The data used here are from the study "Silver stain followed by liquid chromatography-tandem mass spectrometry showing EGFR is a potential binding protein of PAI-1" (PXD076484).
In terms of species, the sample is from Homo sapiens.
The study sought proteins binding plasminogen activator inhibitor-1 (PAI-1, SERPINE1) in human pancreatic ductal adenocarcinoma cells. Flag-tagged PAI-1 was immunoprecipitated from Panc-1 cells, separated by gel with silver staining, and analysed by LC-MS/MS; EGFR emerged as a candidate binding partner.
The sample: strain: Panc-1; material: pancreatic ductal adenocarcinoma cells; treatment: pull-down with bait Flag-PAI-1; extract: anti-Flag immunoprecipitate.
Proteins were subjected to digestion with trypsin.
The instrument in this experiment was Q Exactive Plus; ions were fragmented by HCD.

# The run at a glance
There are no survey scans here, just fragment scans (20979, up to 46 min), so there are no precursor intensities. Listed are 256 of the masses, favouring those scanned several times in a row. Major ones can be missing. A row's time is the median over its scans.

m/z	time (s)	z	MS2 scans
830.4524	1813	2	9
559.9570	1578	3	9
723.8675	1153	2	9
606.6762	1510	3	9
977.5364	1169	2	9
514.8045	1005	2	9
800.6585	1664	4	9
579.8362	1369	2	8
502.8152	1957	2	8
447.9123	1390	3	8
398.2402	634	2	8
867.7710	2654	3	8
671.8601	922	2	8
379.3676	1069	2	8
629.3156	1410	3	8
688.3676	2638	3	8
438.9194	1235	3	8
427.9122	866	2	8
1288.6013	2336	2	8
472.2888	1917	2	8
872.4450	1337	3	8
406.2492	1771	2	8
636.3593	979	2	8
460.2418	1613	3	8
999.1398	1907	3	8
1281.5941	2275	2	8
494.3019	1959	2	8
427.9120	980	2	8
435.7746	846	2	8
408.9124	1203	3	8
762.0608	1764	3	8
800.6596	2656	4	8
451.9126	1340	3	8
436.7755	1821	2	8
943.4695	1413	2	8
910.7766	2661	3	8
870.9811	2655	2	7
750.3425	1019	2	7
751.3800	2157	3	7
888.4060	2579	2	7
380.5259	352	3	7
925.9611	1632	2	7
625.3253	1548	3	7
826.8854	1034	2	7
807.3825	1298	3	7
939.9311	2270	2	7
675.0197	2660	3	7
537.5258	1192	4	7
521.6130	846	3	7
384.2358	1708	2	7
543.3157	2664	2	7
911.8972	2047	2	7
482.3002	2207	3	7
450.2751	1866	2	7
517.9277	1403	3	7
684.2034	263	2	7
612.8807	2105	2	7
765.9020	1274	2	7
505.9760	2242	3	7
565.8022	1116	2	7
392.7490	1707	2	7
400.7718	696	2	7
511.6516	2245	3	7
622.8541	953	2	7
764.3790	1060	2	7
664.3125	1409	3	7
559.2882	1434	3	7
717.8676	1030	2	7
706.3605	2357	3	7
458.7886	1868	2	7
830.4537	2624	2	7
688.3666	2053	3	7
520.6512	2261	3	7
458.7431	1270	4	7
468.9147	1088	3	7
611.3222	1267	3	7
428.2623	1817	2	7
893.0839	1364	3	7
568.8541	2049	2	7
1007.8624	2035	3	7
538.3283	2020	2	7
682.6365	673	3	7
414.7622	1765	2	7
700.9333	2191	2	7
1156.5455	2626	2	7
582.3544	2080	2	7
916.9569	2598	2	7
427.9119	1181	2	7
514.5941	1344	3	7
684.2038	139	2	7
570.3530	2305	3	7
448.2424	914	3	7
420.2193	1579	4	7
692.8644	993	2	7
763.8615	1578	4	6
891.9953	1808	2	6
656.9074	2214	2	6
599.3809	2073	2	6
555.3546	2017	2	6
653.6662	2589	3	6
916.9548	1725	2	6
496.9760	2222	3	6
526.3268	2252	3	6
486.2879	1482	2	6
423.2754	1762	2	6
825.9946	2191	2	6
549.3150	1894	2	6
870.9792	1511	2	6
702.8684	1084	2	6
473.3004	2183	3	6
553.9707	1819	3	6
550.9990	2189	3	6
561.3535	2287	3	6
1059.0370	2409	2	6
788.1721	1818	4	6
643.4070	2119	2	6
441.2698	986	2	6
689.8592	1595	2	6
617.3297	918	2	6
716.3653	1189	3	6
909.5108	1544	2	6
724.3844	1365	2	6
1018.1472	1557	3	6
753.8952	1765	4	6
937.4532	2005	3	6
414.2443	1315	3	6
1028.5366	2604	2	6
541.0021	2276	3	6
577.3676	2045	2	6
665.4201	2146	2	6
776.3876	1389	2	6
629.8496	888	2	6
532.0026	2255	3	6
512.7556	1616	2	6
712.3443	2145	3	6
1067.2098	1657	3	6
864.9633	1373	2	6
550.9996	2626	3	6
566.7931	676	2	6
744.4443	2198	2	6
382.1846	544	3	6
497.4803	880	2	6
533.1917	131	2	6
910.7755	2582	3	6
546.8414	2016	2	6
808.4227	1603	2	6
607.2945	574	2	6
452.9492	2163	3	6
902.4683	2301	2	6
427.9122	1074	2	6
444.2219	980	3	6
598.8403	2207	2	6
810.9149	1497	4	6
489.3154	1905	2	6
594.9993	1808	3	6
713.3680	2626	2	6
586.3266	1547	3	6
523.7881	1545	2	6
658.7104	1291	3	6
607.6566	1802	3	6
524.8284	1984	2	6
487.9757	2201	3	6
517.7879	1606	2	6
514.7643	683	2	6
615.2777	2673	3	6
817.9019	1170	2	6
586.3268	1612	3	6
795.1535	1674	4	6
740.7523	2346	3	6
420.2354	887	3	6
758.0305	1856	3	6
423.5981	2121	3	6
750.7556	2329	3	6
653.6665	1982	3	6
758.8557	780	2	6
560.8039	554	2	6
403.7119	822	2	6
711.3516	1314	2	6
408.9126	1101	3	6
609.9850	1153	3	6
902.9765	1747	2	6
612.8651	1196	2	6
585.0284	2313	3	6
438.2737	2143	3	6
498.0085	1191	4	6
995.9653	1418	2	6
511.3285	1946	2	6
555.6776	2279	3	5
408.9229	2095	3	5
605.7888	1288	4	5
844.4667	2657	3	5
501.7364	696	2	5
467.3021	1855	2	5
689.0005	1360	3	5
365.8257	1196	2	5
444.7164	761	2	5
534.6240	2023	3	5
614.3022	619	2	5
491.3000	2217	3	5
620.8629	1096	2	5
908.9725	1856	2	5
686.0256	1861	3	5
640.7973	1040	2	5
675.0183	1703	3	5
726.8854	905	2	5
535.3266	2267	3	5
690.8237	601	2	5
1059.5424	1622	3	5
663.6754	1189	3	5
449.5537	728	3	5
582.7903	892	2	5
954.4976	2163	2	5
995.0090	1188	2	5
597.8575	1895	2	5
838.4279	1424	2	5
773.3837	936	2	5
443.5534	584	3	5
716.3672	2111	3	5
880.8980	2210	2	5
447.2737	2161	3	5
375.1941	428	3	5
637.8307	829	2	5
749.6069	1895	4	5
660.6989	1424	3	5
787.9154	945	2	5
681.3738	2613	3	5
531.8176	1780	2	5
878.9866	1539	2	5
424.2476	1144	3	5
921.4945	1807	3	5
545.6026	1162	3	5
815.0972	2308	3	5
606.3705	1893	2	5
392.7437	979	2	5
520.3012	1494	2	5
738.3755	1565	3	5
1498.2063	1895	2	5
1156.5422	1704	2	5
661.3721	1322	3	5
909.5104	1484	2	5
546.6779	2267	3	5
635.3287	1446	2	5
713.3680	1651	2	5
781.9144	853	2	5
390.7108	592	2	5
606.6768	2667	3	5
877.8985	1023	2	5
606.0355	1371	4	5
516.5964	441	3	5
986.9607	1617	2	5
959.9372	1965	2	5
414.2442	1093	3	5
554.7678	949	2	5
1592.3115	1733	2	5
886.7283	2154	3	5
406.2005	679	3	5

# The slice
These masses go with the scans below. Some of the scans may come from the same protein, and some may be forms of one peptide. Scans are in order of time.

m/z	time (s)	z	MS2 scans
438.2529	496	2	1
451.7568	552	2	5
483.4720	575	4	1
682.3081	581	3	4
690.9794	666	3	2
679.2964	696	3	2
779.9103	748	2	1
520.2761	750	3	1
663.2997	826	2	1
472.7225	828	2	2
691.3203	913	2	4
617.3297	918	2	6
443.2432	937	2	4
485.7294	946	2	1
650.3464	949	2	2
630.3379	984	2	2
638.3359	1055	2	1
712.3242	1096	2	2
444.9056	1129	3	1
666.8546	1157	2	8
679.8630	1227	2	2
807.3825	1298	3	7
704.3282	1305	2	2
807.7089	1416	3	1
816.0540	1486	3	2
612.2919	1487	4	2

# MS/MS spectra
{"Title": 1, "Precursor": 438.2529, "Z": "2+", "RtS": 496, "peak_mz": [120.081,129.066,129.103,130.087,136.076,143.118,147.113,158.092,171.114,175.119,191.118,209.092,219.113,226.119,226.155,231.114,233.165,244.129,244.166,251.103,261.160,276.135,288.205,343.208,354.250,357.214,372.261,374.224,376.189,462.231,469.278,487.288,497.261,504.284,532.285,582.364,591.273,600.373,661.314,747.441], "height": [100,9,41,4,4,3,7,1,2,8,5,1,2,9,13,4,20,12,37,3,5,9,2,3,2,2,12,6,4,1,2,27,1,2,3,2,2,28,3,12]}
Interpreted peaks: 147.113 (y1 +K); 244.166 (y2 +P); 372.261 (y3 +K); 487.288 (y4 +D); 600.373 (y5 +L); 747.441 (y6 +F); 374.224 (y6++); 129.066 (b2 +GA); 276.135 (b3 +F); 129.103 (y1-H2O); 130.087 (y1-NH3); 226.155 (y2-H2O); 354.250 (y3-H2O); 469.278 (y4-H2O); 582.364 (y5-H2O); 191.118 (int AF-CO); 219.113 (int AF); 233.165 (int FL-CO); 244.129 (int DK); 261.160 (int FL); 357.214 (int LDK); 376.189 (int FLD); 504.284 (int FLDK); 120.081 (immonium F)
Best hit: GAFLDKPK, high

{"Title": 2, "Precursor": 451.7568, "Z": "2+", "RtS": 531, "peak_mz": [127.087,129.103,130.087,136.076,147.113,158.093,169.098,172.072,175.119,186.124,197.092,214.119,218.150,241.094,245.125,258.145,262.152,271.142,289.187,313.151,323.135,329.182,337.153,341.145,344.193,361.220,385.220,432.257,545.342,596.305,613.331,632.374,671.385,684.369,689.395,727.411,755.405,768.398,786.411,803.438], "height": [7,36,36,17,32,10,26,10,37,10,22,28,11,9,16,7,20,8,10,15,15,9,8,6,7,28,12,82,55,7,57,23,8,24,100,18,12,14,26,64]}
Interpreted peaks: 175.119 (y1 +R); 262.152 (y2 +S); 361.220 (y3 +V); 432.257 (y4 +A); 545.342 (y5 +L); 632.374 (y6 +S); 689.395 (y7 +G); 803.438 (y8 +N); 214.119 (b2 +VN); 271.142 (b3 +G); 158.093 (y1-NH3); 245.125 (y2-NH3); 344.193 (y3-NH3); 671.385 (y7-H2O); 786.411 (y8-NH3); 197.092 (b2-NH3); 341.145 (b4-NH3); 186.124 (a2); 172.072 (int NG); 258.145 (int GSL); 329.182 (int GSLA)
Best hit: VNGSLAVSR, high

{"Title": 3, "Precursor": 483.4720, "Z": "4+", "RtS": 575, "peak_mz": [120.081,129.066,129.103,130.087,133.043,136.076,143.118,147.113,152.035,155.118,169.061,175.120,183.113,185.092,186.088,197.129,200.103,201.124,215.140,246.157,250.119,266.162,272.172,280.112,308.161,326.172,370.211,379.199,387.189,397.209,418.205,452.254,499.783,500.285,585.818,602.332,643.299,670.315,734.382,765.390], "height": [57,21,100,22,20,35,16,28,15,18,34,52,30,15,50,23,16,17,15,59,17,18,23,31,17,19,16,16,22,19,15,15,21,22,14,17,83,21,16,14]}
Interpreted peaks: 175.120 (y1 +R); 272.172 (y2 +P); 643.299 (y5 +PC[Carbamidomethyl]N); 418.205 (y10+++); 670.315 (y11++ +S); 186.088 (b2 +GQ); 169.061 (b2-NH3); 120.081 (immonium F); 133.043 (immonium C(cam))
Best hit: GQVC[Carbamidomethyl]FSTQDHKPC[Carbamidomethyl]NPR, fairly high

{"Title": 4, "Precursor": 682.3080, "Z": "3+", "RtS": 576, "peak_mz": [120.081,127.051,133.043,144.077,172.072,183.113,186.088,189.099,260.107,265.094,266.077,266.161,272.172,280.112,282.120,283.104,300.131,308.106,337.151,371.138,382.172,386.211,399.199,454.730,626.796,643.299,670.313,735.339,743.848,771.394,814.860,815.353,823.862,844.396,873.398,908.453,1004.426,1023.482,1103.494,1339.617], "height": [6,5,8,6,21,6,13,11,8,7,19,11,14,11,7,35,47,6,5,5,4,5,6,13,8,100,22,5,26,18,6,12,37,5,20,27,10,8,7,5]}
Compared with scan 3, this peptide measures about 114.04 Da heavier. Recurring here: that scan's y2, y5 and y11++. Moved by the same mass: scan 3's b2 to 300.131 (b3 here).
Interpreted peaks: 272.172 (y2 +PR); 386.211 (y3 +N); 643.299 (y5 +PC[Carbamidomethyl]); 771.394 (y6 +K); 908.453 (y7 +H); 454.730 (y7++); 1023.482 (y8 +D); 626.796 (y10++ +TQ); 1339.617 (y11 +S); 670.313 (y11++); 743.848 (y12++ +F); 823.862 (y13++ +C[Carbamidomethyl]); 873.398 (y14++ +V); 172.072 (b2 +NG); 300.131 (b3 +Q); 399.199 (b4 +V); 735.339 (y12-NH3++); 814.860 (y13-H2O++); 815.353 (y13-NH3++); 282.120 (b3-H2O); 283.104 (b3-NH3); 382.172 (b4-NH3); 1004.426 (b9-H2O); 144.077 (a2); 186.088 (int GQ); 260.107 (int VC[Carbamidomethyl]); 266.161 (int HK); 280.112 (int C[Carbamidomethyl]F-CO); 308.106 (int C[Carbamidomethyl]F); 120.081 (immonium F); 133.043 (immonium C(cam))
Best hit: NGQVC[Carbamidomethyl]FSTQDHKPC[Carbamidomethyl]NPR, high

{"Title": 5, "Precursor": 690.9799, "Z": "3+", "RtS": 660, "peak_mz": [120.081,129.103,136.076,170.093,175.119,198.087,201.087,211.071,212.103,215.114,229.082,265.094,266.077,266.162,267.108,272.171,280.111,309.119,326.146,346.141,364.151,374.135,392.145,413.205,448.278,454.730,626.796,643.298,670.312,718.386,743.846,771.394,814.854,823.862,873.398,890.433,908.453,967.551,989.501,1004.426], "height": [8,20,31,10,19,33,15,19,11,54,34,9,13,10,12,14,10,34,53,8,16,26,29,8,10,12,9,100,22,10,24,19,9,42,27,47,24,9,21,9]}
Compared with scan 4, this peptide measures about 26.02 Da heavier. Recurring here: that scan's y6, y7, y7++, y10++, y11++, y12++, y13++ and y14++. Shifted by that mass: that scan's b2 to 198.087, b3 to 326.146.
Interpreted peaks: 175.119 (y1 +R); 272.171 (y2 +P); 643.298 (y5 +PC[Carbamidomethyl]N); 771.394 (y6 +K); 908.453 (y7 +H); 454.730 (y7++); 626.796 (y10++ +TQD); 670.312 (y11++ +S); 743.846 (y12++ +F); 823.862 (y13++ +C[Carbamidomethyl]); 873.398 (y14++ +V); 198.087 (b2 +[Delta:H(2)C(2)]-NG); 326.146 (b3 +Q); 814.854 (y13-H2O++); 309.119 (b3-NH3); 170.093 (a2); 212.103 (int NP); 266.162 (int HK); 120.081 (immonium F)
Best hit: [Delta:H(2)C(2)]-NGQVC[Carbamidomethyl]FSTQDHKPC[Carbamidomethyl]NPR, fairly high

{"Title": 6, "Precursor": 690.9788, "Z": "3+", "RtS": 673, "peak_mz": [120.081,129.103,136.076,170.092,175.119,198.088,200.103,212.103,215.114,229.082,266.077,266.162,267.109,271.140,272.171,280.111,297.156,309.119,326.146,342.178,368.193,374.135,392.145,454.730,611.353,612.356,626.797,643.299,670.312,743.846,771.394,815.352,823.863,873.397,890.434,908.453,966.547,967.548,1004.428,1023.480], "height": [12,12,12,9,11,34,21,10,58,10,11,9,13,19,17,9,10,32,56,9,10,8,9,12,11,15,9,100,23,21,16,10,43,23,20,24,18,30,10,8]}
Same precursor as scan 5 and at about the same time. The peaks in common include scan 5's y6, y7, y7++, y10++, y11++, y12++, y13++ and y14++.
Interpreted peaks: 175.119 (y1 +R); 272.171 (y2 +P); 643.299 (y5 +PC[Carbamidomethyl]N); 771.394 (y6 +K); 908.453 (y7 +H); 454.730 (y7++); 1023.480 (y8 +D); 626.797 (y10++ +TQ); 670.312 (y11++ +S); 743.846 (y12++ +F); 823.863 (y13++ +C[Carbamidomethyl]); 873.397 (y14++ +V); 198.088 (b2 +[Delta:H(2)C(2)]-NG); 326.146 (b3 +Q); 815.352 (y13-NH3++); 309.119 (b3-NH3); 170.092 (a2); 212.103 (int NP); 266.162 (int HK); 120.081 (immonium F)
Best hit: [Delta:H(2)C(2)]-NGQVC[Carbamidomethyl]FSTQDHKPC[Carbamidomethyl]NPR, fairly high

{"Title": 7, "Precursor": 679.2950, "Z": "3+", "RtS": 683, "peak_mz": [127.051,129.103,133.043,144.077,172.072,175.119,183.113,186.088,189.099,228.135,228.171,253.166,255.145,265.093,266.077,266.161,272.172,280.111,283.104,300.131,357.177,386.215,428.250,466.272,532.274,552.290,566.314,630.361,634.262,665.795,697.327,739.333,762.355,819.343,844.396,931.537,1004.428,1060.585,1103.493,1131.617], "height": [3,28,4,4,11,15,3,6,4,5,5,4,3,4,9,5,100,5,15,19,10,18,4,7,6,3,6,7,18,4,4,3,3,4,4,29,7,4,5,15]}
Relative to scan 4, the neutral mass is about 9.04 Da lighter. Shared peaks include scan 4's b2, b3, y2 and y3. Shifted by that mass, divided by the ion's charge: scan 4's y5 to 634.262, y6 to 762.355, y11++ to 665.795, y12++ to 739.333, y13++ to 819.343.
Interpreted peaks: 175.119 (y1 +R); 272.172 (y2 +P); 386.215 (y3 +N); 634.262 (y5 +PC[Trioxidation]); 762.355 (y6 +K); 665.795 (y11++); 739.333 (y12++ +F); 819.343 (y13++ +C[Carbamidomethyl]); 172.072 (b2 +NG); 300.131 (b3 +Q); 255.145 (y2-NH3); 283.104 (b3-NH3); 1004.428 (b9-H2O); 144.077 (a2); 186.088 (int GQ); 228.135 (int QV); 266.161 (int HK); 133.043 (immonium C(cam))
Best hit: NGQVC[Carbamidomethyl]FSTQDHKPC[Trioxidation]NPR, fairly high

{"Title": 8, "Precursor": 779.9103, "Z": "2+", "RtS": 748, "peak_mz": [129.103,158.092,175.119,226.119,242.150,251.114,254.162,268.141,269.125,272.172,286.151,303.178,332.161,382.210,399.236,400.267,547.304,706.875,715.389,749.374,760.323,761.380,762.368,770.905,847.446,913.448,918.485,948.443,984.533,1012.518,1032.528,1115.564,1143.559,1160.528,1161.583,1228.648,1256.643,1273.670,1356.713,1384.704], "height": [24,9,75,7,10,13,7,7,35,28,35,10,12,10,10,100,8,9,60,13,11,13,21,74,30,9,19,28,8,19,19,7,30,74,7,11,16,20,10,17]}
Interpreted peaks: 175.119 (y1 +R); 303.178 (y2 +Q); 547.304 (y4 +MI); 847.446 (y8); 918.485 (y9 +A); 1032.528 (y10 +N); 1273.670 (y12 +IQ); 715.389 (y13++ +R); 286.151 (b2 +ER); 399.236 (b3 +I); 913.448 (b9); 1012.518 (b10 +V); 1143.559 (b11 +M); 1256.643 (b12 +I); 1384.704 (b13 +Q); 158.092 (y1-NH3); 706.875 (y13-NH3++); 268.141 (b2-H2O); 269.125 (b2-NH3); 382.210 (b3-NH3); 1115.564 (a11); 1228.648 (a12); 1356.713 (a13); 770.905 (parent-H2O++); 242.150 (int IQ)
Best hit: ERIQNAGGSVMIQR, high

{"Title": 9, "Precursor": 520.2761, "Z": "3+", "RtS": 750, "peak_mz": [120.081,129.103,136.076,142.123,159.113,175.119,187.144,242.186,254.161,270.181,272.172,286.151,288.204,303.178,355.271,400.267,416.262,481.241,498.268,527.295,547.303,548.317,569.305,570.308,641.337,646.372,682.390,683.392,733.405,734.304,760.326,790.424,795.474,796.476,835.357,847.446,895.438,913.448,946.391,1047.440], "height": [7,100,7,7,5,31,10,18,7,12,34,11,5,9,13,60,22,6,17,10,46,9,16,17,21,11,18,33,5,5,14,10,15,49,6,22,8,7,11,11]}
Same neutral mass as scan 8, at another charge and at about the same time. Shared peaks include scan 8's b2, b9, y1, y2, y4 and y8.
Interpreted peaks: 175.119 (y1 +R); 303.178 (y2 +Q); 416.262 (y3 +I); 547.303 (y4 +M); 646.372 (y5 +V); 733.405 (y6 +S); 790.424 (y7 +G); 847.446 (y8 +G); 286.151 (b2 +ER); 527.295 (b4 +IQ); 641.337 (b5 +N); 913.448 (b9); 895.438 (b9-H2O)
Best hit: ERIQNAGGSVMIQR, high
Likely interfering peptide: IKIIAPPER, 2+, precursor 518.83. Ions: 242.186 (b2); 355.271 (b3); 498.268 (y4); 569.305 (y5); 682.390 (y6); 795.474 (y7)

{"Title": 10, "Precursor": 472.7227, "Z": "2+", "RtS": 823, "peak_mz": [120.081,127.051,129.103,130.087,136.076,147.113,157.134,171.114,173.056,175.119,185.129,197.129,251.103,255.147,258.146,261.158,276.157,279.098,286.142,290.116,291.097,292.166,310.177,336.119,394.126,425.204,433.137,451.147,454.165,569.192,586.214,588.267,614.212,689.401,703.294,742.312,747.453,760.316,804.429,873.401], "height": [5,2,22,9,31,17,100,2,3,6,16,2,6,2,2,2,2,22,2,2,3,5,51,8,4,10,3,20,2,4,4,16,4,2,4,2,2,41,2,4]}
Interpreted peaks: 147.113 (y1 +K); 310.177 (y2 +Y); 425.204 (y3 +D); 588.267 (y4 +Y); 703.294 (y5 +D); 760.316 (y6 +G); 873.401 (y7 +L); 185.129 (b2 +AL); 129.103 (y1-H2O); 130.087 (y1-NH3); 292.166 (y2-H2O); 742.312 (y6-H2O); 157.134 (a2); 171.114 (int LG); 173.056 (int GD); 251.103 (int DY-CO); 279.098 (int DY); 286.142 (int LGD); 336.119 (int GDY); 394.126 (int DYD); 451.147 (int GDYD); 136.076 (immonium Y)
Best hit: ALGDYDYK, high

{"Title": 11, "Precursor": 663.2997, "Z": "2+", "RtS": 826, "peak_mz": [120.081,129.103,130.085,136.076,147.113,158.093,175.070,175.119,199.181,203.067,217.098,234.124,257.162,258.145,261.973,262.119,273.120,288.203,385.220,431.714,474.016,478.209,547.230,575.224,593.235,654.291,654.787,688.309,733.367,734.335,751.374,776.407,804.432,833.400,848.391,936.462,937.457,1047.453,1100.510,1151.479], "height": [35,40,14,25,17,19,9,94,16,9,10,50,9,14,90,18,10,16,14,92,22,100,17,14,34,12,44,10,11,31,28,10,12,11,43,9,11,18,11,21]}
Interpreted peaks: 175.119 (y1 +R); 478.209 (y4 +GMD); 593.235 (y5 +N[Deamidated]); 431.714 (y7++ +LR); 262.119 (b2 +NF); 733.367 (b6); 848.391 (b7 +N[Deamidated]); 1151.479 (b10 +GMD); 158.093 (y1-NH3); 273.120 (y2-NH3); 575.224 (y5-H2O); 1047.453 (y9-NH3); 234.124 (a2); 654.291 (parent-H2O++); 654.787 (parent-NH3++); 175.070 (int SD-CO); 203.067 (int SD); 385.220 (int DLR); 120.081 (immonium F)
Best hit: NFSDLRN[Deamidated]GMDR, high

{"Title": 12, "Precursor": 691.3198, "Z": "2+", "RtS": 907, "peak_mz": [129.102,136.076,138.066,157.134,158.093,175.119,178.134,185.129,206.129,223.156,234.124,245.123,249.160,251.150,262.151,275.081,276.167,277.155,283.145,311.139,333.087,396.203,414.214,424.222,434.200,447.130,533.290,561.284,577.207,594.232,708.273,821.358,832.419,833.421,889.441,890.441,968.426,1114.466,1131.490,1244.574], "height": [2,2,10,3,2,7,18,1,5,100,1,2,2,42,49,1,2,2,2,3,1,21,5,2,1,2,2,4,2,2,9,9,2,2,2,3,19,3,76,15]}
Interpreted peaks: 175.119 (y1 +R); 262.151 (y2 +S); 434.200 (y4 +GD); 594.232 (y5 +C[Carbamidomethyl]); 708.273 (y6 +N); 821.358 (y7 +I); 968.426 (y8 +F); 1131.490 (y9 +Y); 1244.574 (y10 +I); 251.150 (b2 +HI); 414.214 (b3 +Y); 561.284 (b4 +F); 158.093 (y1-NH3); 245.123 (y2-NH3); 577.207 (y5-NH3); 1114.466 (y9-NH3); 396.203 (b3-H2O); 223.156 (a2); 533.290 (a4); 249.160 (int IY-CO); 275.081 (int NC[Carbamidomethyl]); 277.155 (int IY); 283.145 (int YF-CO); 311.139 (int YF); 333.087 (int C[Carbamidomethyl]GD); 424.222 (int IYF); 447.130 (int NC[Carbamidomethyl]GD); 136.076 (immonium Y)
Best hit: HIYFINC[Carbamidomethyl]GDSR, high

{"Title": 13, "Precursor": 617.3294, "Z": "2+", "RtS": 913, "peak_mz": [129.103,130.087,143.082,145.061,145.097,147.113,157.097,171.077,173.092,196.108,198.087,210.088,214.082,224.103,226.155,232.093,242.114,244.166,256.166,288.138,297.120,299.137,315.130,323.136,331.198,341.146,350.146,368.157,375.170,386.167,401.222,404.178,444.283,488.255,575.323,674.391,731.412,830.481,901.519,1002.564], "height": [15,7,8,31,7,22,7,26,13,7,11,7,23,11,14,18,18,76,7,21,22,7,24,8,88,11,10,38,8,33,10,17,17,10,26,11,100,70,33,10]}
Interpreted peaks: 147.113 (y1 +K); 244.166 (y2 +P); 331.198 (y3 +S); 444.283 (y4 +I); 575.323 (y5 +M); 674.391 (y6 +V); 731.412 (y7 +G); 830.481 (y8 +V); 901.519 (y9 +A); 1002.564 (y10 +T); 145.061 (b2 +SG); 232.093 (b3 +S); 404.178 (b5 +TA); 129.103 (y1-H2O); 130.087 (y1-NH3); 226.155 (y2-H2O); 214.082 (b3-H2O); 315.130 (b4-H2O); 386.167 (b5-H2O); 145.097 (int TA-CO); 157.097 (int VG); 173.092 (int TA); 256.166 (int VGV); 288.138 (int GVM); 401.222 (int GVMI)
Best hit: SGSTAVGVMISPK, high

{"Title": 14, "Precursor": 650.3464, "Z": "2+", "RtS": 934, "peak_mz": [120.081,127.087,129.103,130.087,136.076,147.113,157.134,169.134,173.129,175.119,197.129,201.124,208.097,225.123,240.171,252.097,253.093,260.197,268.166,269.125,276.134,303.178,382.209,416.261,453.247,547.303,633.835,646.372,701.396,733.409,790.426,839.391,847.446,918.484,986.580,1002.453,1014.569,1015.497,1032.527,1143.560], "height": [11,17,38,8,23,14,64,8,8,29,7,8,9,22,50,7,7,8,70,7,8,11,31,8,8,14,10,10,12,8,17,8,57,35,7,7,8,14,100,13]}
Against scan 8, this peptide measures about 259.13 Da lighter. The peaks in common include scan 8's y1, y2, y4, y8, y9 and y10.
Interpreted peaks: 175.119 (y1 +R); 303.178 (y2 +Q); 416.261 (y3 +I); 547.303 (y4 +M); 646.372 (y5 +V); 733.409 (y6 +S); 790.426 (y7 +G); 847.446 (y8 +G); 918.484 (y9 +A); 1032.527 (y10 +N); 268.166 (b2 +[Delta:H(2)C(2)]-IQ); 382.209 (b3 +N); 453.247 (b4 +A); 1015.497 (y10-NH3); 1143.560 (y11-NH3); 240.171 (a2)
Best hit: [Delta:H(2)C(2)]-IQNAGGSVMIQR, fairly high

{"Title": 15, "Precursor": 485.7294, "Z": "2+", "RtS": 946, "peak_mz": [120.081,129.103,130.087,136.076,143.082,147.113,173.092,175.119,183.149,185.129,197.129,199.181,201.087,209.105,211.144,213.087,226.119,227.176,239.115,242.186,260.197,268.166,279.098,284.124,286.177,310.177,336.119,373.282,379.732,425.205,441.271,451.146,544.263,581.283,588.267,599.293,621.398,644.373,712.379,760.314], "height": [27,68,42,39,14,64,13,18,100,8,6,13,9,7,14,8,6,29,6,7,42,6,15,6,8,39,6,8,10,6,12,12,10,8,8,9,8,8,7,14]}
Relative to scan 10, the neutral mass is about 26.01 Da heavier. Recurring here: scan 10's y1, y2, y3, y4 and y6. Moved by the same mass: scan 10's b2 to 211.144.
Interpreted peaks: 147.113 (y1 +K); 310.177 (y2 +Y); 425.205 (y3 +D); 588.267 (y4 +Y); 760.314 (y6 +GD); 211.144 (b2 +[Delta:H(2)C(2)]-AL); 268.166 (b3 +G); 129.103 (y1-H2O); 130.087 (y1-NH3); 183.149 (a2); 279.098 (int DY); 336.119 (int GDY); 451.146 (int GDYD); 136.076 (immonium Y)
Best hit: [Delta:H(2)C(2)]-ALGDYDYK, fairly high

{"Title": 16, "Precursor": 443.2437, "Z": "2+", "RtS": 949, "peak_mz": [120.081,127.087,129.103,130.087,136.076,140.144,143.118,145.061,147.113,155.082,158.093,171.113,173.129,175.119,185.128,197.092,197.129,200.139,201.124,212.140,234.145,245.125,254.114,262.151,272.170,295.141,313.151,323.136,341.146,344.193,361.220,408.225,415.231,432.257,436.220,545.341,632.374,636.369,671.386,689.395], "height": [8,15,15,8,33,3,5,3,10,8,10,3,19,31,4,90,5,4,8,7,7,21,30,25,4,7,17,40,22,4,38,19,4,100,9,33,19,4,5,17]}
Compared with scan 2, the neutral mass is about 17.03 Da lighter. Recurring here: that scan's y1, y2, y3, y4, y5, y6 and y7. Shifted by that mass: scan 2's b2 to 197.092, b3 to 254.114.
Interpreted peaks: 175.119 (y1 +R); 262.151 (y2 +S); 361.220 (y3 +V); 432.257 (y4 +A); 545.341 (y5 +L); 632.374 (y6 +S); 689.395 (y7 +G); 197.092 (b2 +VN[Ammonia-loss]); 254.114 (b3 +G); 341.146 (b4 +S); 158.093 (y1-NH3); 245.125 (y2-NH3); 344.193 (y3-NH3); 415.231 (y4-NH3); 671.386 (y7-H2O); 323.136 (b4-H2O); 436.220 (b5-H2O); 313.151 (a4); 143.118 (int AV-CO); 145.061 (int GS); 171.113 (int AV); 173.129 (int SL-CO); 185.128 (int LA); 201.124 (int SL)
Best hit: VN[Ammonia-loss]GSLAVSR, medium

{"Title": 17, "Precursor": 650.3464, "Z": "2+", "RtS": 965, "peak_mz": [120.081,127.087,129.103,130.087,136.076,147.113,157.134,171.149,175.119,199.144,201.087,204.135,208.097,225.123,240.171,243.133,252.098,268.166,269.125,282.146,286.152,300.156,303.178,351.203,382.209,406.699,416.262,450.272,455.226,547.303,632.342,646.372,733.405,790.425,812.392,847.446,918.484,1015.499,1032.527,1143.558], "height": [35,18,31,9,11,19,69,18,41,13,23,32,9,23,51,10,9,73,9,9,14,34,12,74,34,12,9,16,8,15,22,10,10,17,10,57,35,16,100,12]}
The same precursor as scan 14. Shared peaks include scan 14's y3, y4, y5, y6, y7, y8, y9 and y10.
Interpreted peaks: 175.119 (y1 +R); 303.178 (y2 +Q); 416.262 (y3 +I); 547.303 (y4 +M); 646.372 (y5 +V); 733.405 (y6 +S); 790.425 (y7 +G); 847.446 (y8 +G); 918.484 (y9 +A); 1032.527 (y10 +N); 268.166 (b2 +[Delta:H(2)C(2)]-IQ); 382.209 (b3 +N); 286.152 (y2-NH3); 1015.499 (y10-NH3); 1143.558 (y11-NH3); 240.171 (a2)
Best hit: [Delta:H(2)C(2)]-IQNAGGSVMIQR, fairly high

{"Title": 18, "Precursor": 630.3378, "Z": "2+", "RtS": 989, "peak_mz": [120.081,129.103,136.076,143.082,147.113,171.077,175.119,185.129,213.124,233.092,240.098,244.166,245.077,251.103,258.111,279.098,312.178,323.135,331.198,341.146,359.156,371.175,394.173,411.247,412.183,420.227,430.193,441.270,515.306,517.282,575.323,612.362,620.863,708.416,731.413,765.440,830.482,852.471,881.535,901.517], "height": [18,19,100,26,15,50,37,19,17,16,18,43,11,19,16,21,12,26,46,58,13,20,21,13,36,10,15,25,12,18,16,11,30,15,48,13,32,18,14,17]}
Against scan 13, the neutral mass is about 26.02 Da heavier. The peaks in common include that scan's y1, y2, y3, y5, y7, y8 and y9. Moved by the same mass: that scan's b2 to 171.077, b3 to 258.111, b5 to 430.193.
Interpreted peaks: 147.113 (y1 +K); 244.166 (y2 +P); 331.198 (y3 +S); 575.323 (y5 +MI); 731.413 (y7 +GV); 830.482 (y8 +V); 901.517 (y9 +A); 171.077 (b2 +[Delta:H(2)C(2)]-SG); 258.111 (b3 +S); 359.156 (b4 +T); 430.193 (b5 +A); 129.103 (y1-H2O); 240.098 (b3-H2O); 341.146 (b4-H2O); 412.183 (b5-H2O); 143.082 (a2)
Best hit: [Delta:H(2)C(2)]-SGSTAVGVMISPK, fairly high

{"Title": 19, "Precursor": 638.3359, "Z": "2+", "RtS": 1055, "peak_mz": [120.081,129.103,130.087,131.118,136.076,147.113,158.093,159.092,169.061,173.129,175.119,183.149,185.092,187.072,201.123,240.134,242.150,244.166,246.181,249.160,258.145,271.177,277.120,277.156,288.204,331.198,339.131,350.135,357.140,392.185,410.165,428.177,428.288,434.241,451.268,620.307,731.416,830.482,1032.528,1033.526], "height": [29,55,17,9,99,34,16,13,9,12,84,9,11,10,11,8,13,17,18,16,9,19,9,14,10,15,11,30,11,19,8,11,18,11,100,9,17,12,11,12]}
Compared with scan 13, this peptide measures about 42.01 Da heavier. The peaks in common include that scan's y1, y2, y3, y7 and y8. Moved by the same mass: scan 13's b2 to 187.072.
Interpreted peaks: 147.113 (y1 +K); 244.166 (y2 +P); 331.198 (y3 +S); 731.416 (y7); 830.482 (y8 +V); 451.268 (y9++ +A); 187.072 (b2 +[Acetyl]-SG); 129.103 (y1-H2O); 130.087 (y1-NH3); 169.061 (b2-H2O); 357.140 (b4-H2O); 428.177 (b5-H2O)
Best hit: [Acetyl]-SGSTAVGVMISPK, fairly high

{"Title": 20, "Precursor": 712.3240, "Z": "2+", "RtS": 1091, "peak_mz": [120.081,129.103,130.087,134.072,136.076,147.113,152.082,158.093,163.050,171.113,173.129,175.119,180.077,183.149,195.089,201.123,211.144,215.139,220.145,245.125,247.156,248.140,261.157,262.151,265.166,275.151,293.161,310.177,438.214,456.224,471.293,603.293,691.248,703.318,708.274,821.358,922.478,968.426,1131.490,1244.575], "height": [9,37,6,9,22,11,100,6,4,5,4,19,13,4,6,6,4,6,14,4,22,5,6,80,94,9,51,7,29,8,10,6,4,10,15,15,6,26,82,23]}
Compared with scan 12, the neutral mass is about 42.01 Da heavier. Shared peaks include scan 12's y1, y2, y6, y7, y8, y9 and y10. Shifted by that mass: scan 12's b2 to 293.161, b3 to 456.224, b4 to 603.293.
Interpreted peaks: 175.119 (y1 +R); 262.151 (y2 +S); 708.274 (y6); 821.358 (y7 +I); 968.426 (y8 +F); 1131.490 (y9 +Y); 1244.575 (y10 +I); 180.077 (b1 +[Acetyl]-H); 293.161 (b2 +I); 456.224 (b3 +Y); 603.293 (b4 +F); 158.093 (y1-NH3); 245.125 (y2-NH3); 691.248 (y6-NH3); 275.151 (b2-H2O); 438.214 (b3-H2O); 152.082 (a1); 265.166 (a2); 703.318 (parent-H2O++); 120.081 (immonium F); 136.076 (immonium Y)
Best hit: [Acetyl]-HIYFINC[Carbamidomethyl]GDSR, fairly high

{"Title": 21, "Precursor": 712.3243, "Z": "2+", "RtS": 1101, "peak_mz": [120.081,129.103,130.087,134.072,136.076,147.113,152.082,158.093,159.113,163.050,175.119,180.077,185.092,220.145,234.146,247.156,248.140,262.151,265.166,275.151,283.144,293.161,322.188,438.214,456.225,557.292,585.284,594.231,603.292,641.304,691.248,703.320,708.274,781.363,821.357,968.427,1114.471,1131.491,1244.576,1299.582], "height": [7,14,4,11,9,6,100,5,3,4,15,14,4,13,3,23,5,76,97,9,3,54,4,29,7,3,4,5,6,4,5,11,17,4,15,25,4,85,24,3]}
Same precursor as scan 20 and at about the same time. Recurring here: scan 20's b4, y1, y2, y6, y7, y8, y9 and y10.
Interpreted peaks: 175.119 (y1 +R); 262.151 (y2 +S); 594.231 (y5 +C[Carbamidomethyl]GD); 708.274 (y6 +N); 821.357 (y7 +I); 968.427 (y8 +F); 1131.491 (y9 +Y); 1244.576 (y10 +I); 180.077 (b1 +[Acetyl]-H); 293.161 (b2 +I); 456.225 (b3 +Y); 603.292 (b4 +F); 158.093 (y1-NH3); 691.248 (y6-NH3); 1114.471 (y9-NH3); 275.151 (b2-H2O); 438.214 (b3-H2O); 585.284 (b4-H2O); 152.082 (a1); 265.166 (a2); 703.320 (parent-H2O++); 120.081 (immonium F); 136.076 (immonium Y)
Best hit: [Acetyl]-HIYFINC[Carbamidomethyl]GDSR, fairly high

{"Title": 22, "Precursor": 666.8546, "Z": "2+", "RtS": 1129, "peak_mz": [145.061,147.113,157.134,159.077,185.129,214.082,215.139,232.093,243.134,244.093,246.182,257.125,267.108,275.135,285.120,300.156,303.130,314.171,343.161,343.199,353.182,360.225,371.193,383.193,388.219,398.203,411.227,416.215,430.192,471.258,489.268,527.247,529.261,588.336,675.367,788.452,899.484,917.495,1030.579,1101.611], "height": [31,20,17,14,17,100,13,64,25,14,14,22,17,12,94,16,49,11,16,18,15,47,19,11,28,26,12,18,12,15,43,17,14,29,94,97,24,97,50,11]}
Interpreted peaks: 147.113 (y1 +K); 246.182 (y2 +V); 360.225 (y3 +N); 489.268 (y4 +E); 588.336 (y5 +V); 675.367 (y6 +S); 788.452 (y7 +L); 917.495 (y8 +E); 1030.579 (y9 +L); 1101.611 (y10 +A); 145.061 (b2 +SG); 232.093 (b3 +S); 303.130 (b4 +A); 416.215 (b5 +L); 343.199 (y3-NH3); 471.258 (y4-H2O); 899.484 (y8-H2O); 214.082 (b3-H2O); 285.120 (b4-H2O); 398.203 (b5-H2O); 527.247 (b6-H2O); 275.135 (a4); 388.219 (a5); 157.134 (int AL-CO); 159.077 (int SA); 185.129 (int AL); 215.139 (int LE-CO); 243.134 (int LE); 244.093 (int EN); 314.171 (int ALE); 343.161 (int VEN); 430.192 (int SVEN)
Best hit: SGSALELSVENVK, high

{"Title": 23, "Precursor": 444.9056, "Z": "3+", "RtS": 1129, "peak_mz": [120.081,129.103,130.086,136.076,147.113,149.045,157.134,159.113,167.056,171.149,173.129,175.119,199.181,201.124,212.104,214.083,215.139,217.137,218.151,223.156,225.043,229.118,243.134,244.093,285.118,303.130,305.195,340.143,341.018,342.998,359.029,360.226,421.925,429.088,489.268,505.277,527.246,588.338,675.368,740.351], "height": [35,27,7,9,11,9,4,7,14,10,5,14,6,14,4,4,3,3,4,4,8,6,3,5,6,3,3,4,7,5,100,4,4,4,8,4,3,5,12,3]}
The same neutral mass as scan 22, at another charge and at about the same time. Shared peaks include scan 22's b4, y1, y3, y4, y5 and y6.
Interpreted peaks: 147.113 (y1 +K); 360.226 (y3 +NV); 489.268 (y4 +E); 588.338 (y5 +V); 675.368 (y6 +S); 303.130 (b4); 129.103 (y1-H2O); 130.086 (y1-NH3); 214.083 (b3-H2O); 285.118 (b4-H2O); 527.246 (b6-H2O)
Best hit: SGSALELSVENVK, high

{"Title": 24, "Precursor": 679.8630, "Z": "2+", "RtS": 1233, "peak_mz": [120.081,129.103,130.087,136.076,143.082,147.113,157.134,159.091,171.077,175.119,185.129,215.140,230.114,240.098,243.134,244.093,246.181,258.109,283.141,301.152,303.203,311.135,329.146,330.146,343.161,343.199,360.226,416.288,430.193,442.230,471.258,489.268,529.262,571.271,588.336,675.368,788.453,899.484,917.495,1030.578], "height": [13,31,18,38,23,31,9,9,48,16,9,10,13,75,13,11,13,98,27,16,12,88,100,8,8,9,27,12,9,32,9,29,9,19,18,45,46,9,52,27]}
Compared with scan 23, this peptide measures about 26.02 Da heavier. Shared peaks include that scan's y1, y3, y4, y5 and y6. Shifted by that mass: that scan's b4 to 329.146.
Interpreted peaks: 147.113 (y1 +K); 246.181 (y2 +V); 360.226 (y3 +N); 489.268 (y4 +E); 588.336 (y5 +V); 675.368 (y6 +S); 788.453 (y7 +L); 917.495 (y8 +E); 1030.578 (y9 +L); 171.077 (b2 +[Delta:H(2)C(2)]-SG); 258.109 (b3 +S); 329.146 (b4 +A); 442.230 (b5 +L); 571.271 (b6 +E); 129.103 (y1-H2O); 130.087 (y1-NH3); 343.199 (y3-NH3); 471.258 (y4-H2O); 899.484 (y8-H2O); 240.098 (b3-H2O); 311.135 (b4-H2O); 143.082 (a2); 230.114 (a3); 301.152 (a4); 157.134 (int AL-CO); 185.129 (int AL); 215.140 (int LE-CO); 243.134 (int LE); 244.093 (int EN); 343.161 (int VEN); 430.193 (int SVEN)
Best hit: [Delta:H(2)C(2)]-SGSALELSVENVK, fairly high

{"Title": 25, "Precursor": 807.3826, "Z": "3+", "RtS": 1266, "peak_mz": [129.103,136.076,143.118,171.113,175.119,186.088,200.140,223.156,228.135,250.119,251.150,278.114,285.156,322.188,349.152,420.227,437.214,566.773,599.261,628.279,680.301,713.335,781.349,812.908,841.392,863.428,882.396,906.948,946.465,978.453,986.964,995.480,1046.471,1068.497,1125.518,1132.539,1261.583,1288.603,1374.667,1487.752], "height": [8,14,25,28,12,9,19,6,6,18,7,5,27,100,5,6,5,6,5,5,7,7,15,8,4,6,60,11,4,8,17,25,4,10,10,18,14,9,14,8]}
Interpreted peaks: 175.119 (y1 +R); 322.188 (y2 +F); 437.214 (y3 +D); 680.301 (y5 +NE); 781.349 (y6 +T); 882.396 (y7 +T); 995.480 (y8 +I); 1132.539 (y9 +H); 566.773 (y9++); 1261.583 (y10 +E); 1374.667 (y11 +L); 1487.752 (y12 +L); 812.908 (y13++ +H); 863.428 (y14++ +T); 906.948 (y15++ +S); 986.964 (y16++ +C[Carbamidomethyl]); 1068.497 (y17++ +Y); 1125.518 (y18++ +N); 171.113 (b2 +VA); 285.156 (b3 +N); 1046.471 (b9); 1288.603 (b11 +LE); 713.335 (b12++ +H); 978.453 (y8-NH3); 143.118 (a2); 186.088 (int AN); 223.156 (int HL-CO); 250.119 (int NY-CO); 251.150 (int HL); 278.114 (int NY); 349.152 (int ANY); 136.076 (immonium Y)
Best hit: VANYC[Carbamidomethyl]STHLLEHITTNEDFR, high

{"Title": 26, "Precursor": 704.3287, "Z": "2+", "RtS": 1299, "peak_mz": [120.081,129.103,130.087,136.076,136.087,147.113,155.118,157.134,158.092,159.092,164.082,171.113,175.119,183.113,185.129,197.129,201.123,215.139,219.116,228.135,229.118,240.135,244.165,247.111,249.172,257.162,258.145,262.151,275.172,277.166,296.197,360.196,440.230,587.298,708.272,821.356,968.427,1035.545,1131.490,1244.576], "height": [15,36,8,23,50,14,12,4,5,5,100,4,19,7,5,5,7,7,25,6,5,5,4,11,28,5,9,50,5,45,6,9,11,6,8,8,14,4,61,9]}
Relative to scan 12, the neutral mass is about 26.02 Da heavier. The peaks in common include that scan's y1, y2, y6, y7, y8, y9 and y10. Shifted by that mass: scan 12's b2 to 277.166, b3 to 440.230, b4 to 587.298.
Interpreted peaks: 175.119 (y1 +R); 262.151 (y2 +S); 708.272 (y6); 821.356 (y7 +I); 968.427 (y8 +F); 1131.490 (y9 +Y); 1244.576 (y10 +I); 164.082 (b1 +[Delta:H(2)C(2)]-H); 277.166 (b2 +I); 440.230 (b3 +Y); 587.298 (b4 +F); 158.092 (y1-NH3); 136.087 (a1); 249.172 (a2); 228.135 (int IN); 120.081 (immonium F); 136.076 (immonium Y)
Best hit: [Delta:H(2)C(2)]-HIYFINC[Carbamidomethyl]GDSR, fairly high

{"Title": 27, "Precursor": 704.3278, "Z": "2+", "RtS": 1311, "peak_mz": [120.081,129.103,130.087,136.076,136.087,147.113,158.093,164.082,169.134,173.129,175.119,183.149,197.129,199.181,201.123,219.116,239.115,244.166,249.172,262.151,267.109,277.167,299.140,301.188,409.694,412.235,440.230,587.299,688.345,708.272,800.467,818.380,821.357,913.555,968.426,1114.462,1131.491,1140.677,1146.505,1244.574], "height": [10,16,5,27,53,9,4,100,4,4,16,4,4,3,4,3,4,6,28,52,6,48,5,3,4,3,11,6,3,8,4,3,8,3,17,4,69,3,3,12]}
The same precursor as scan 26 and at about the same time. Shared peaks include scan 26's b4, y1, y2, y6, y7, y8, y9 and y10.
Interpreted peaks: 175.119 (y1 +R); 262.151 (y2 +S); 708.272 (y6); 821.357 (y7 +I); 968.426 (y8 +F); 1131.491 (y9 +Y); 1244.574 (y10 +I); 164.082 (b1 +[Delta:H(2)C(2)]-H); 277.167 (b2 +I); 440.230 (b3 +Y); 587.299 (b4 +F); 1146.505 (b9); 158.093 (y1-NH3); 1114.462 (y9-NH3); 136.087 (a1); 249.172 (a2); 412.235 (a3); 120.081 (immonium F); 136.076 (immonium Y)
Best hit: [Delta:H(2)C(2)]-HIYFINC[Carbamidomethyl]GDSR, fairly high

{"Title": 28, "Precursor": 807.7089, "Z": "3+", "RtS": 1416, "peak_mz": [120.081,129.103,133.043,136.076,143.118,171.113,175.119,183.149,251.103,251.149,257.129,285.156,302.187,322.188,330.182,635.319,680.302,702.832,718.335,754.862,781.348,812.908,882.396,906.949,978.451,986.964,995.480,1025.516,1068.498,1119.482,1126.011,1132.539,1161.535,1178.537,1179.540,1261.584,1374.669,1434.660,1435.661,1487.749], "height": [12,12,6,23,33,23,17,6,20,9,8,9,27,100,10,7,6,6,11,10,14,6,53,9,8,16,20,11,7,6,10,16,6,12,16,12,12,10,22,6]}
Against scan 25, this peptide measures about 0.98 Da heavier. Shared peaks include scan 25's y9, y10, y11, y12, y13++, y15++, y16++ and y17++. Shifted by that mass, divided by the ion's charge: scan 25's y18++ to 1126.011.
Interpreted peaks: 175.119 (y1 +R); 322.188 (y2 +F); 680.302 (y5 +NED); 781.348 (y6 +T); 882.396 (y7 +T); 995.480 (y8 +I); 1132.539 (y9 +H); 1261.584 (y10 +E); 1374.669 (y11 +L); 1487.749 (y12 +L); 812.908 (y13++ +H); 906.949 (y15++ +ST); 986.964 (y16++ +C[Carbamidomethyl]); 1068.498 (y17++ +Y); 1126.011 (y18++ +N[Deamidated]); 1161.535 (y19++ +A); 171.113 (b2 +VA); 978.451 (y8-NH3); 143.118 (a2); 251.149 (int HL); 120.081 (immonium F); 133.043 (immonium C(cam)); 136.076 (immonium Y)
Best hit: VAN[Deamidated]YC[Carbamidomethyl]STHLLEHITTNEDFR, fairly high

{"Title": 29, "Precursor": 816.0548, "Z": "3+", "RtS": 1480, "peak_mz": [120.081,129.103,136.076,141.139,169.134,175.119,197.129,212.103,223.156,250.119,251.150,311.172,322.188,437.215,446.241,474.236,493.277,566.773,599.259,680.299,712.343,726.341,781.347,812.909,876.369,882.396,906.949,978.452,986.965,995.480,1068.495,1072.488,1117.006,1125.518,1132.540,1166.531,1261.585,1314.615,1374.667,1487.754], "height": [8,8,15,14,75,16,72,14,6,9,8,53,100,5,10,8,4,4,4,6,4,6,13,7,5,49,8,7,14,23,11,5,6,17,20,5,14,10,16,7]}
Against scan 25, the neutral mass is about 26.02 Da heavier. The peaks in common include that scan's y10, y11, y12, y13++, y15++, y16++, y17++ and y18++. Moved by the same mass, divided by the ion's charge: that scan's b2 to 197.129, b3 to 311.172, b9 to 1072.488, b11 to 1314.615, b12++ to 726.341.
Interpreted peaks: 175.119 (y1 +R); 322.188 (y2 +F); 437.215 (y3 +D); 680.299 (y5 +NE); 781.347 (y6 +T); 882.396 (y7 +T); 995.480 (y8 +I); 1132.540 (y9 +H); 566.773 (y9++); 1261.585 (y10 +E); 1374.667 (y11 +L); 1487.754 (y12 +L); 812.909 (y13++ +H); 906.949 (y15++ +ST); 986.965 (y16++ +C[Carbamidomethyl]); 1068.495 (y17++ +Y); 1125.518 (y18++ +N); 197.129 (b2 +[Delta:H(2)C(2)]-VA); 311.172 (b3 +N); 474.236 (b4 +Y); 1072.488 (b9); 1314.615 (b11 +LE); 726.341 (b12++ +H); 978.452 (y8-NH3); 1117.006 (y18-NH3++); 169.134 (a2); 446.241 (a4); 223.156 (int HL-CO); 251.150 (int HL); 493.277 (int HLLE); 120.081 (immonium F); 136.076 (immonium Y)
Best hit: [Delta:H(2)C(2)]-VANYC[Carbamidomethyl]STHLLEHITTNEDFR, fairly high

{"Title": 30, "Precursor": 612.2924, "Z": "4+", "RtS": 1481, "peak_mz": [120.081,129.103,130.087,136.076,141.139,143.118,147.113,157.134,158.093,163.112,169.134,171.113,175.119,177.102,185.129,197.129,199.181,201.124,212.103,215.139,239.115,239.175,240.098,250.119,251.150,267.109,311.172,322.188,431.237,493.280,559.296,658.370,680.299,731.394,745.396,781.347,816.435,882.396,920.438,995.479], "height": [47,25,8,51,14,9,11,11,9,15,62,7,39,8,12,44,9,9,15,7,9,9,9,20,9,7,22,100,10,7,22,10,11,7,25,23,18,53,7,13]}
Interpreted peaks: 175.119 (y1 +R); 322.188 (y2 +F); 680.299 (y5 +NED); 781.347 (y6 +T); 882.396 (y7 +T); 995.479 (y8 +I); 197.129 (b2 +[Delta:H(2)C(2)]-VA); 311.172 (b3 +N); 158.093 (y1-NH3); 169.134 (a2); 215.139 (int IT); 239.115 (int TH); 251.150 (int HL); 267.109 (int EH); 493.280 (int HLLE); 120.081 (immonium F); 136.076 (immonium Y)
Best hit: [Delta:H(2)C(2)]-VANYC[Carbamidomethyl]STHLLEHITTNEDFR, very low

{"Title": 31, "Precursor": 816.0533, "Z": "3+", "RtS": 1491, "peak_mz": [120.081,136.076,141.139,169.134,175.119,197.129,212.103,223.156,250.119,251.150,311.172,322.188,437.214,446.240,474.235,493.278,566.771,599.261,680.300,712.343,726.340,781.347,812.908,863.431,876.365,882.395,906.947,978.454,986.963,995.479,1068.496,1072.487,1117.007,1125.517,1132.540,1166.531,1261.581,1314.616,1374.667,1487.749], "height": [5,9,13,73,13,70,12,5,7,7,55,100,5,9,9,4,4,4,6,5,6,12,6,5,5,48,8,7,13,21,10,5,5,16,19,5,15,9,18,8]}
The same precursor as scan 29 and at about the same time. Recurring here: that scan's y10, y11, y12, y13++, y15++, y16++, y17++ and y18++.
Interpreted peaks: 175.119 (y1 +R); 322.188 (y2 +F); 437.214 (y3 +D); 680.300 (y5 +NE); 781.347 (y6 +T); 882.395 (y7 +T); 995.479 (y8 +I); 1132.540 (y9 +H); 566.771 (y9++); 1261.581 (y10 +E); 1374.667 (y11 +L); 1487.749 (y12 +L); 812.908 (y13++ +H); 863.431 (y14++ +T); 906.947 (y15++ +S); 986.963 (y16++ +C[Carbamidomethyl]); 1068.496 (y17++ +Y); 1125.517 (y18++ +N); 197.129 (b2 +[Delta:H(2)C(2)]-VA); 311.172 (b3 +N); 474.235 (b4 +Y); 1072.487 (b9); 1314.616 (b11 +LE); 726.340 (b12++ +H); 978.454 (y8-NH3); 1117.007 (y18-NH3++); 169.134 (a2); 446.240 (a4); 223.156 (int HL-CO); 251.150 (int HL); 493.278 (int HLLE); 120.081 (immonium F); 136.076 (immonium Y)
Best hit: [Delta:H(2)C(2)]-VANYC[Carbamidomethyl]STHLLEHITTNEDFR, fairly high

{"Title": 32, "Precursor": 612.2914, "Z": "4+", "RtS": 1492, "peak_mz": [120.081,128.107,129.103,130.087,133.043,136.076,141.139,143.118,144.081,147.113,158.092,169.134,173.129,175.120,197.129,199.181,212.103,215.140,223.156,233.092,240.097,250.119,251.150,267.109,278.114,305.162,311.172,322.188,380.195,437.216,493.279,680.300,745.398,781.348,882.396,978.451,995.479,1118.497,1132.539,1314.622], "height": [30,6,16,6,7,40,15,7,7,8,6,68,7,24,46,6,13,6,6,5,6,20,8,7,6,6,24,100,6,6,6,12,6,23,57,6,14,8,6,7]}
Same neutral mass as scan 31, in a different charge state and at about the same time. Shared peaks include that scan's y1, y2, y3, y5, y6, y7, y8 and y9.
Interpreted peaks: 175.120 (y1 +R); 322.188 (y2 +F); 437.216 (y3 +D); 680.300 (y5 +NE); 781.348 (y6 +T); 882.396 (y7 +T); 995.479 (y8 +I); 1132.539 (y9 +H); 197.129 (b2 +[Delta:H(2)C(2)]-VA); 311.172 (b3 +N); 1314.622 (b11); 158.092 (y1-NH3); 305.162 (y2-NH3); 978.451 (y8-NH3); 169.134 (a2); 215.140 (int IT); 223.156 (int HL-CO); 250.119 (int NY-CO); 251.150 (int HL); 267.109 (int EH); 278.114 (int NY); 380.195 (int LEH); 493.279 (int HLLE); 120.081 (immonium F); 133.043 (immonium C(cam)); 136.076 (immonium Y)
Best hit: [Delta:H(2)C(2)]-VANYC[Carbamidomethyl]STHLLEHITTNEDFR, fairly high

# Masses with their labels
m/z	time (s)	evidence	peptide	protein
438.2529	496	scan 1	GAFLDKPK	PPM1B (or a close relative)
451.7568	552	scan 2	VNGSLAVSR	PPM1B (or a close relative)
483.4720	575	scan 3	GQVC[Carbamidomethyl]FSTQDHKPC[Carbamidomethyl]NPR	PPM1B
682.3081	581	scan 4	NGQVC[Carbamidomethyl]FSTQDHKPC[Carbamidomethyl]NPR	PPM1B
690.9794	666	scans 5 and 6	[Delta:H(2)C(2)]-NGQVC[Carbamidomethyl]FSTQDHKPC[Carbamidomethyl]NPR	PPM1B
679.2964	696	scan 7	NGQVC[Carbamidomethyl]FSTQDHKPC[Trioxidation]NPR	PPM1B
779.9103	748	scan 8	ERIQNAGGSVMIQR	PPM1B (or a close relative)
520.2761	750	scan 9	ERIQNAGGSVMIQR	PPM1B (or a close relative)
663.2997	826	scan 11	NFSDLRN[Deamidated]GMDR	PPM1B
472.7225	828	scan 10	ALGDYDYK	PPM1B
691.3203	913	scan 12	HIYFINC[Carbamidomethyl]GDSR	PPM1B
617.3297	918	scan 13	SGSTAVGVMISPK	PPM1B
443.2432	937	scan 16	VN[Ammonia-loss]GSLAVSR (uncertain)	PPM1B (or a close relative), if the peptide is right
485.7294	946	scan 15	[Delta:H(2)C(2)]-ALGDYDYK	PPM1B
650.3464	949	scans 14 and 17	[Delta:H(2)C(2)]-IQNAGGSVMIQR	PPM1B (or a close relative)
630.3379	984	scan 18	[Delta:H(2)C(2)]-SGSTAVGVMISPK	PPM1B
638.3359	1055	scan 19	[Acetyl]-SGSTAVGVMISPK	PPM1B
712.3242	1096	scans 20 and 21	[Acetyl]-HIYFINC[Carbamidomethyl]GDSR	PPM1B
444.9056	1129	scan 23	SGSALELSVENVK	PPM1B
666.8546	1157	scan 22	SGSALELSVENVK	PPM1B
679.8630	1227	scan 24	[Delta:H(2)C(2)]-SGSALELSVENVK	PPM1B
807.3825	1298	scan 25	VANYC[Carbamidomethyl]STHLLEHITTNEDFR	PPM1B
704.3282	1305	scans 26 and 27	[Delta:H(2)C(2)]-HIYFINC[Carbamidomethyl]GDSR	PPM1B
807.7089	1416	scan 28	VAN[Deamidated]YC[Carbamidomethyl]STHLLEHITTNEDFR	PPM1B
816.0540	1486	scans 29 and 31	[Delta:H(2)C(2)]-VANYC[Carbamidomethyl]STHLLEHITTNEDFR	PPM1B
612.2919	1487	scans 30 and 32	[Delta:H(2)C(2)]-VANYC[Carbamidomethyl]STHLLEHITTNEDFR	PPM1B

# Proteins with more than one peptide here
- Scans 1, 2, 3, 4, 5, 6, 7, 8, 9, 10, 11, 12, 13, 14, 15, 17, 18, 19, 20, 21, 22, 23, 24, 25, 26, 27, 28, 29, 31 and 32: 12 peptides of Protein phosphatase 1B (PPM1B, O75688). These scans cover residues 2-9, 67-86, 91-103, 119-153, 159-175 and 178-208 of its 479 residues. 4 of the peptides could also come from a close relative. Scans 16 and 30 may belong here too.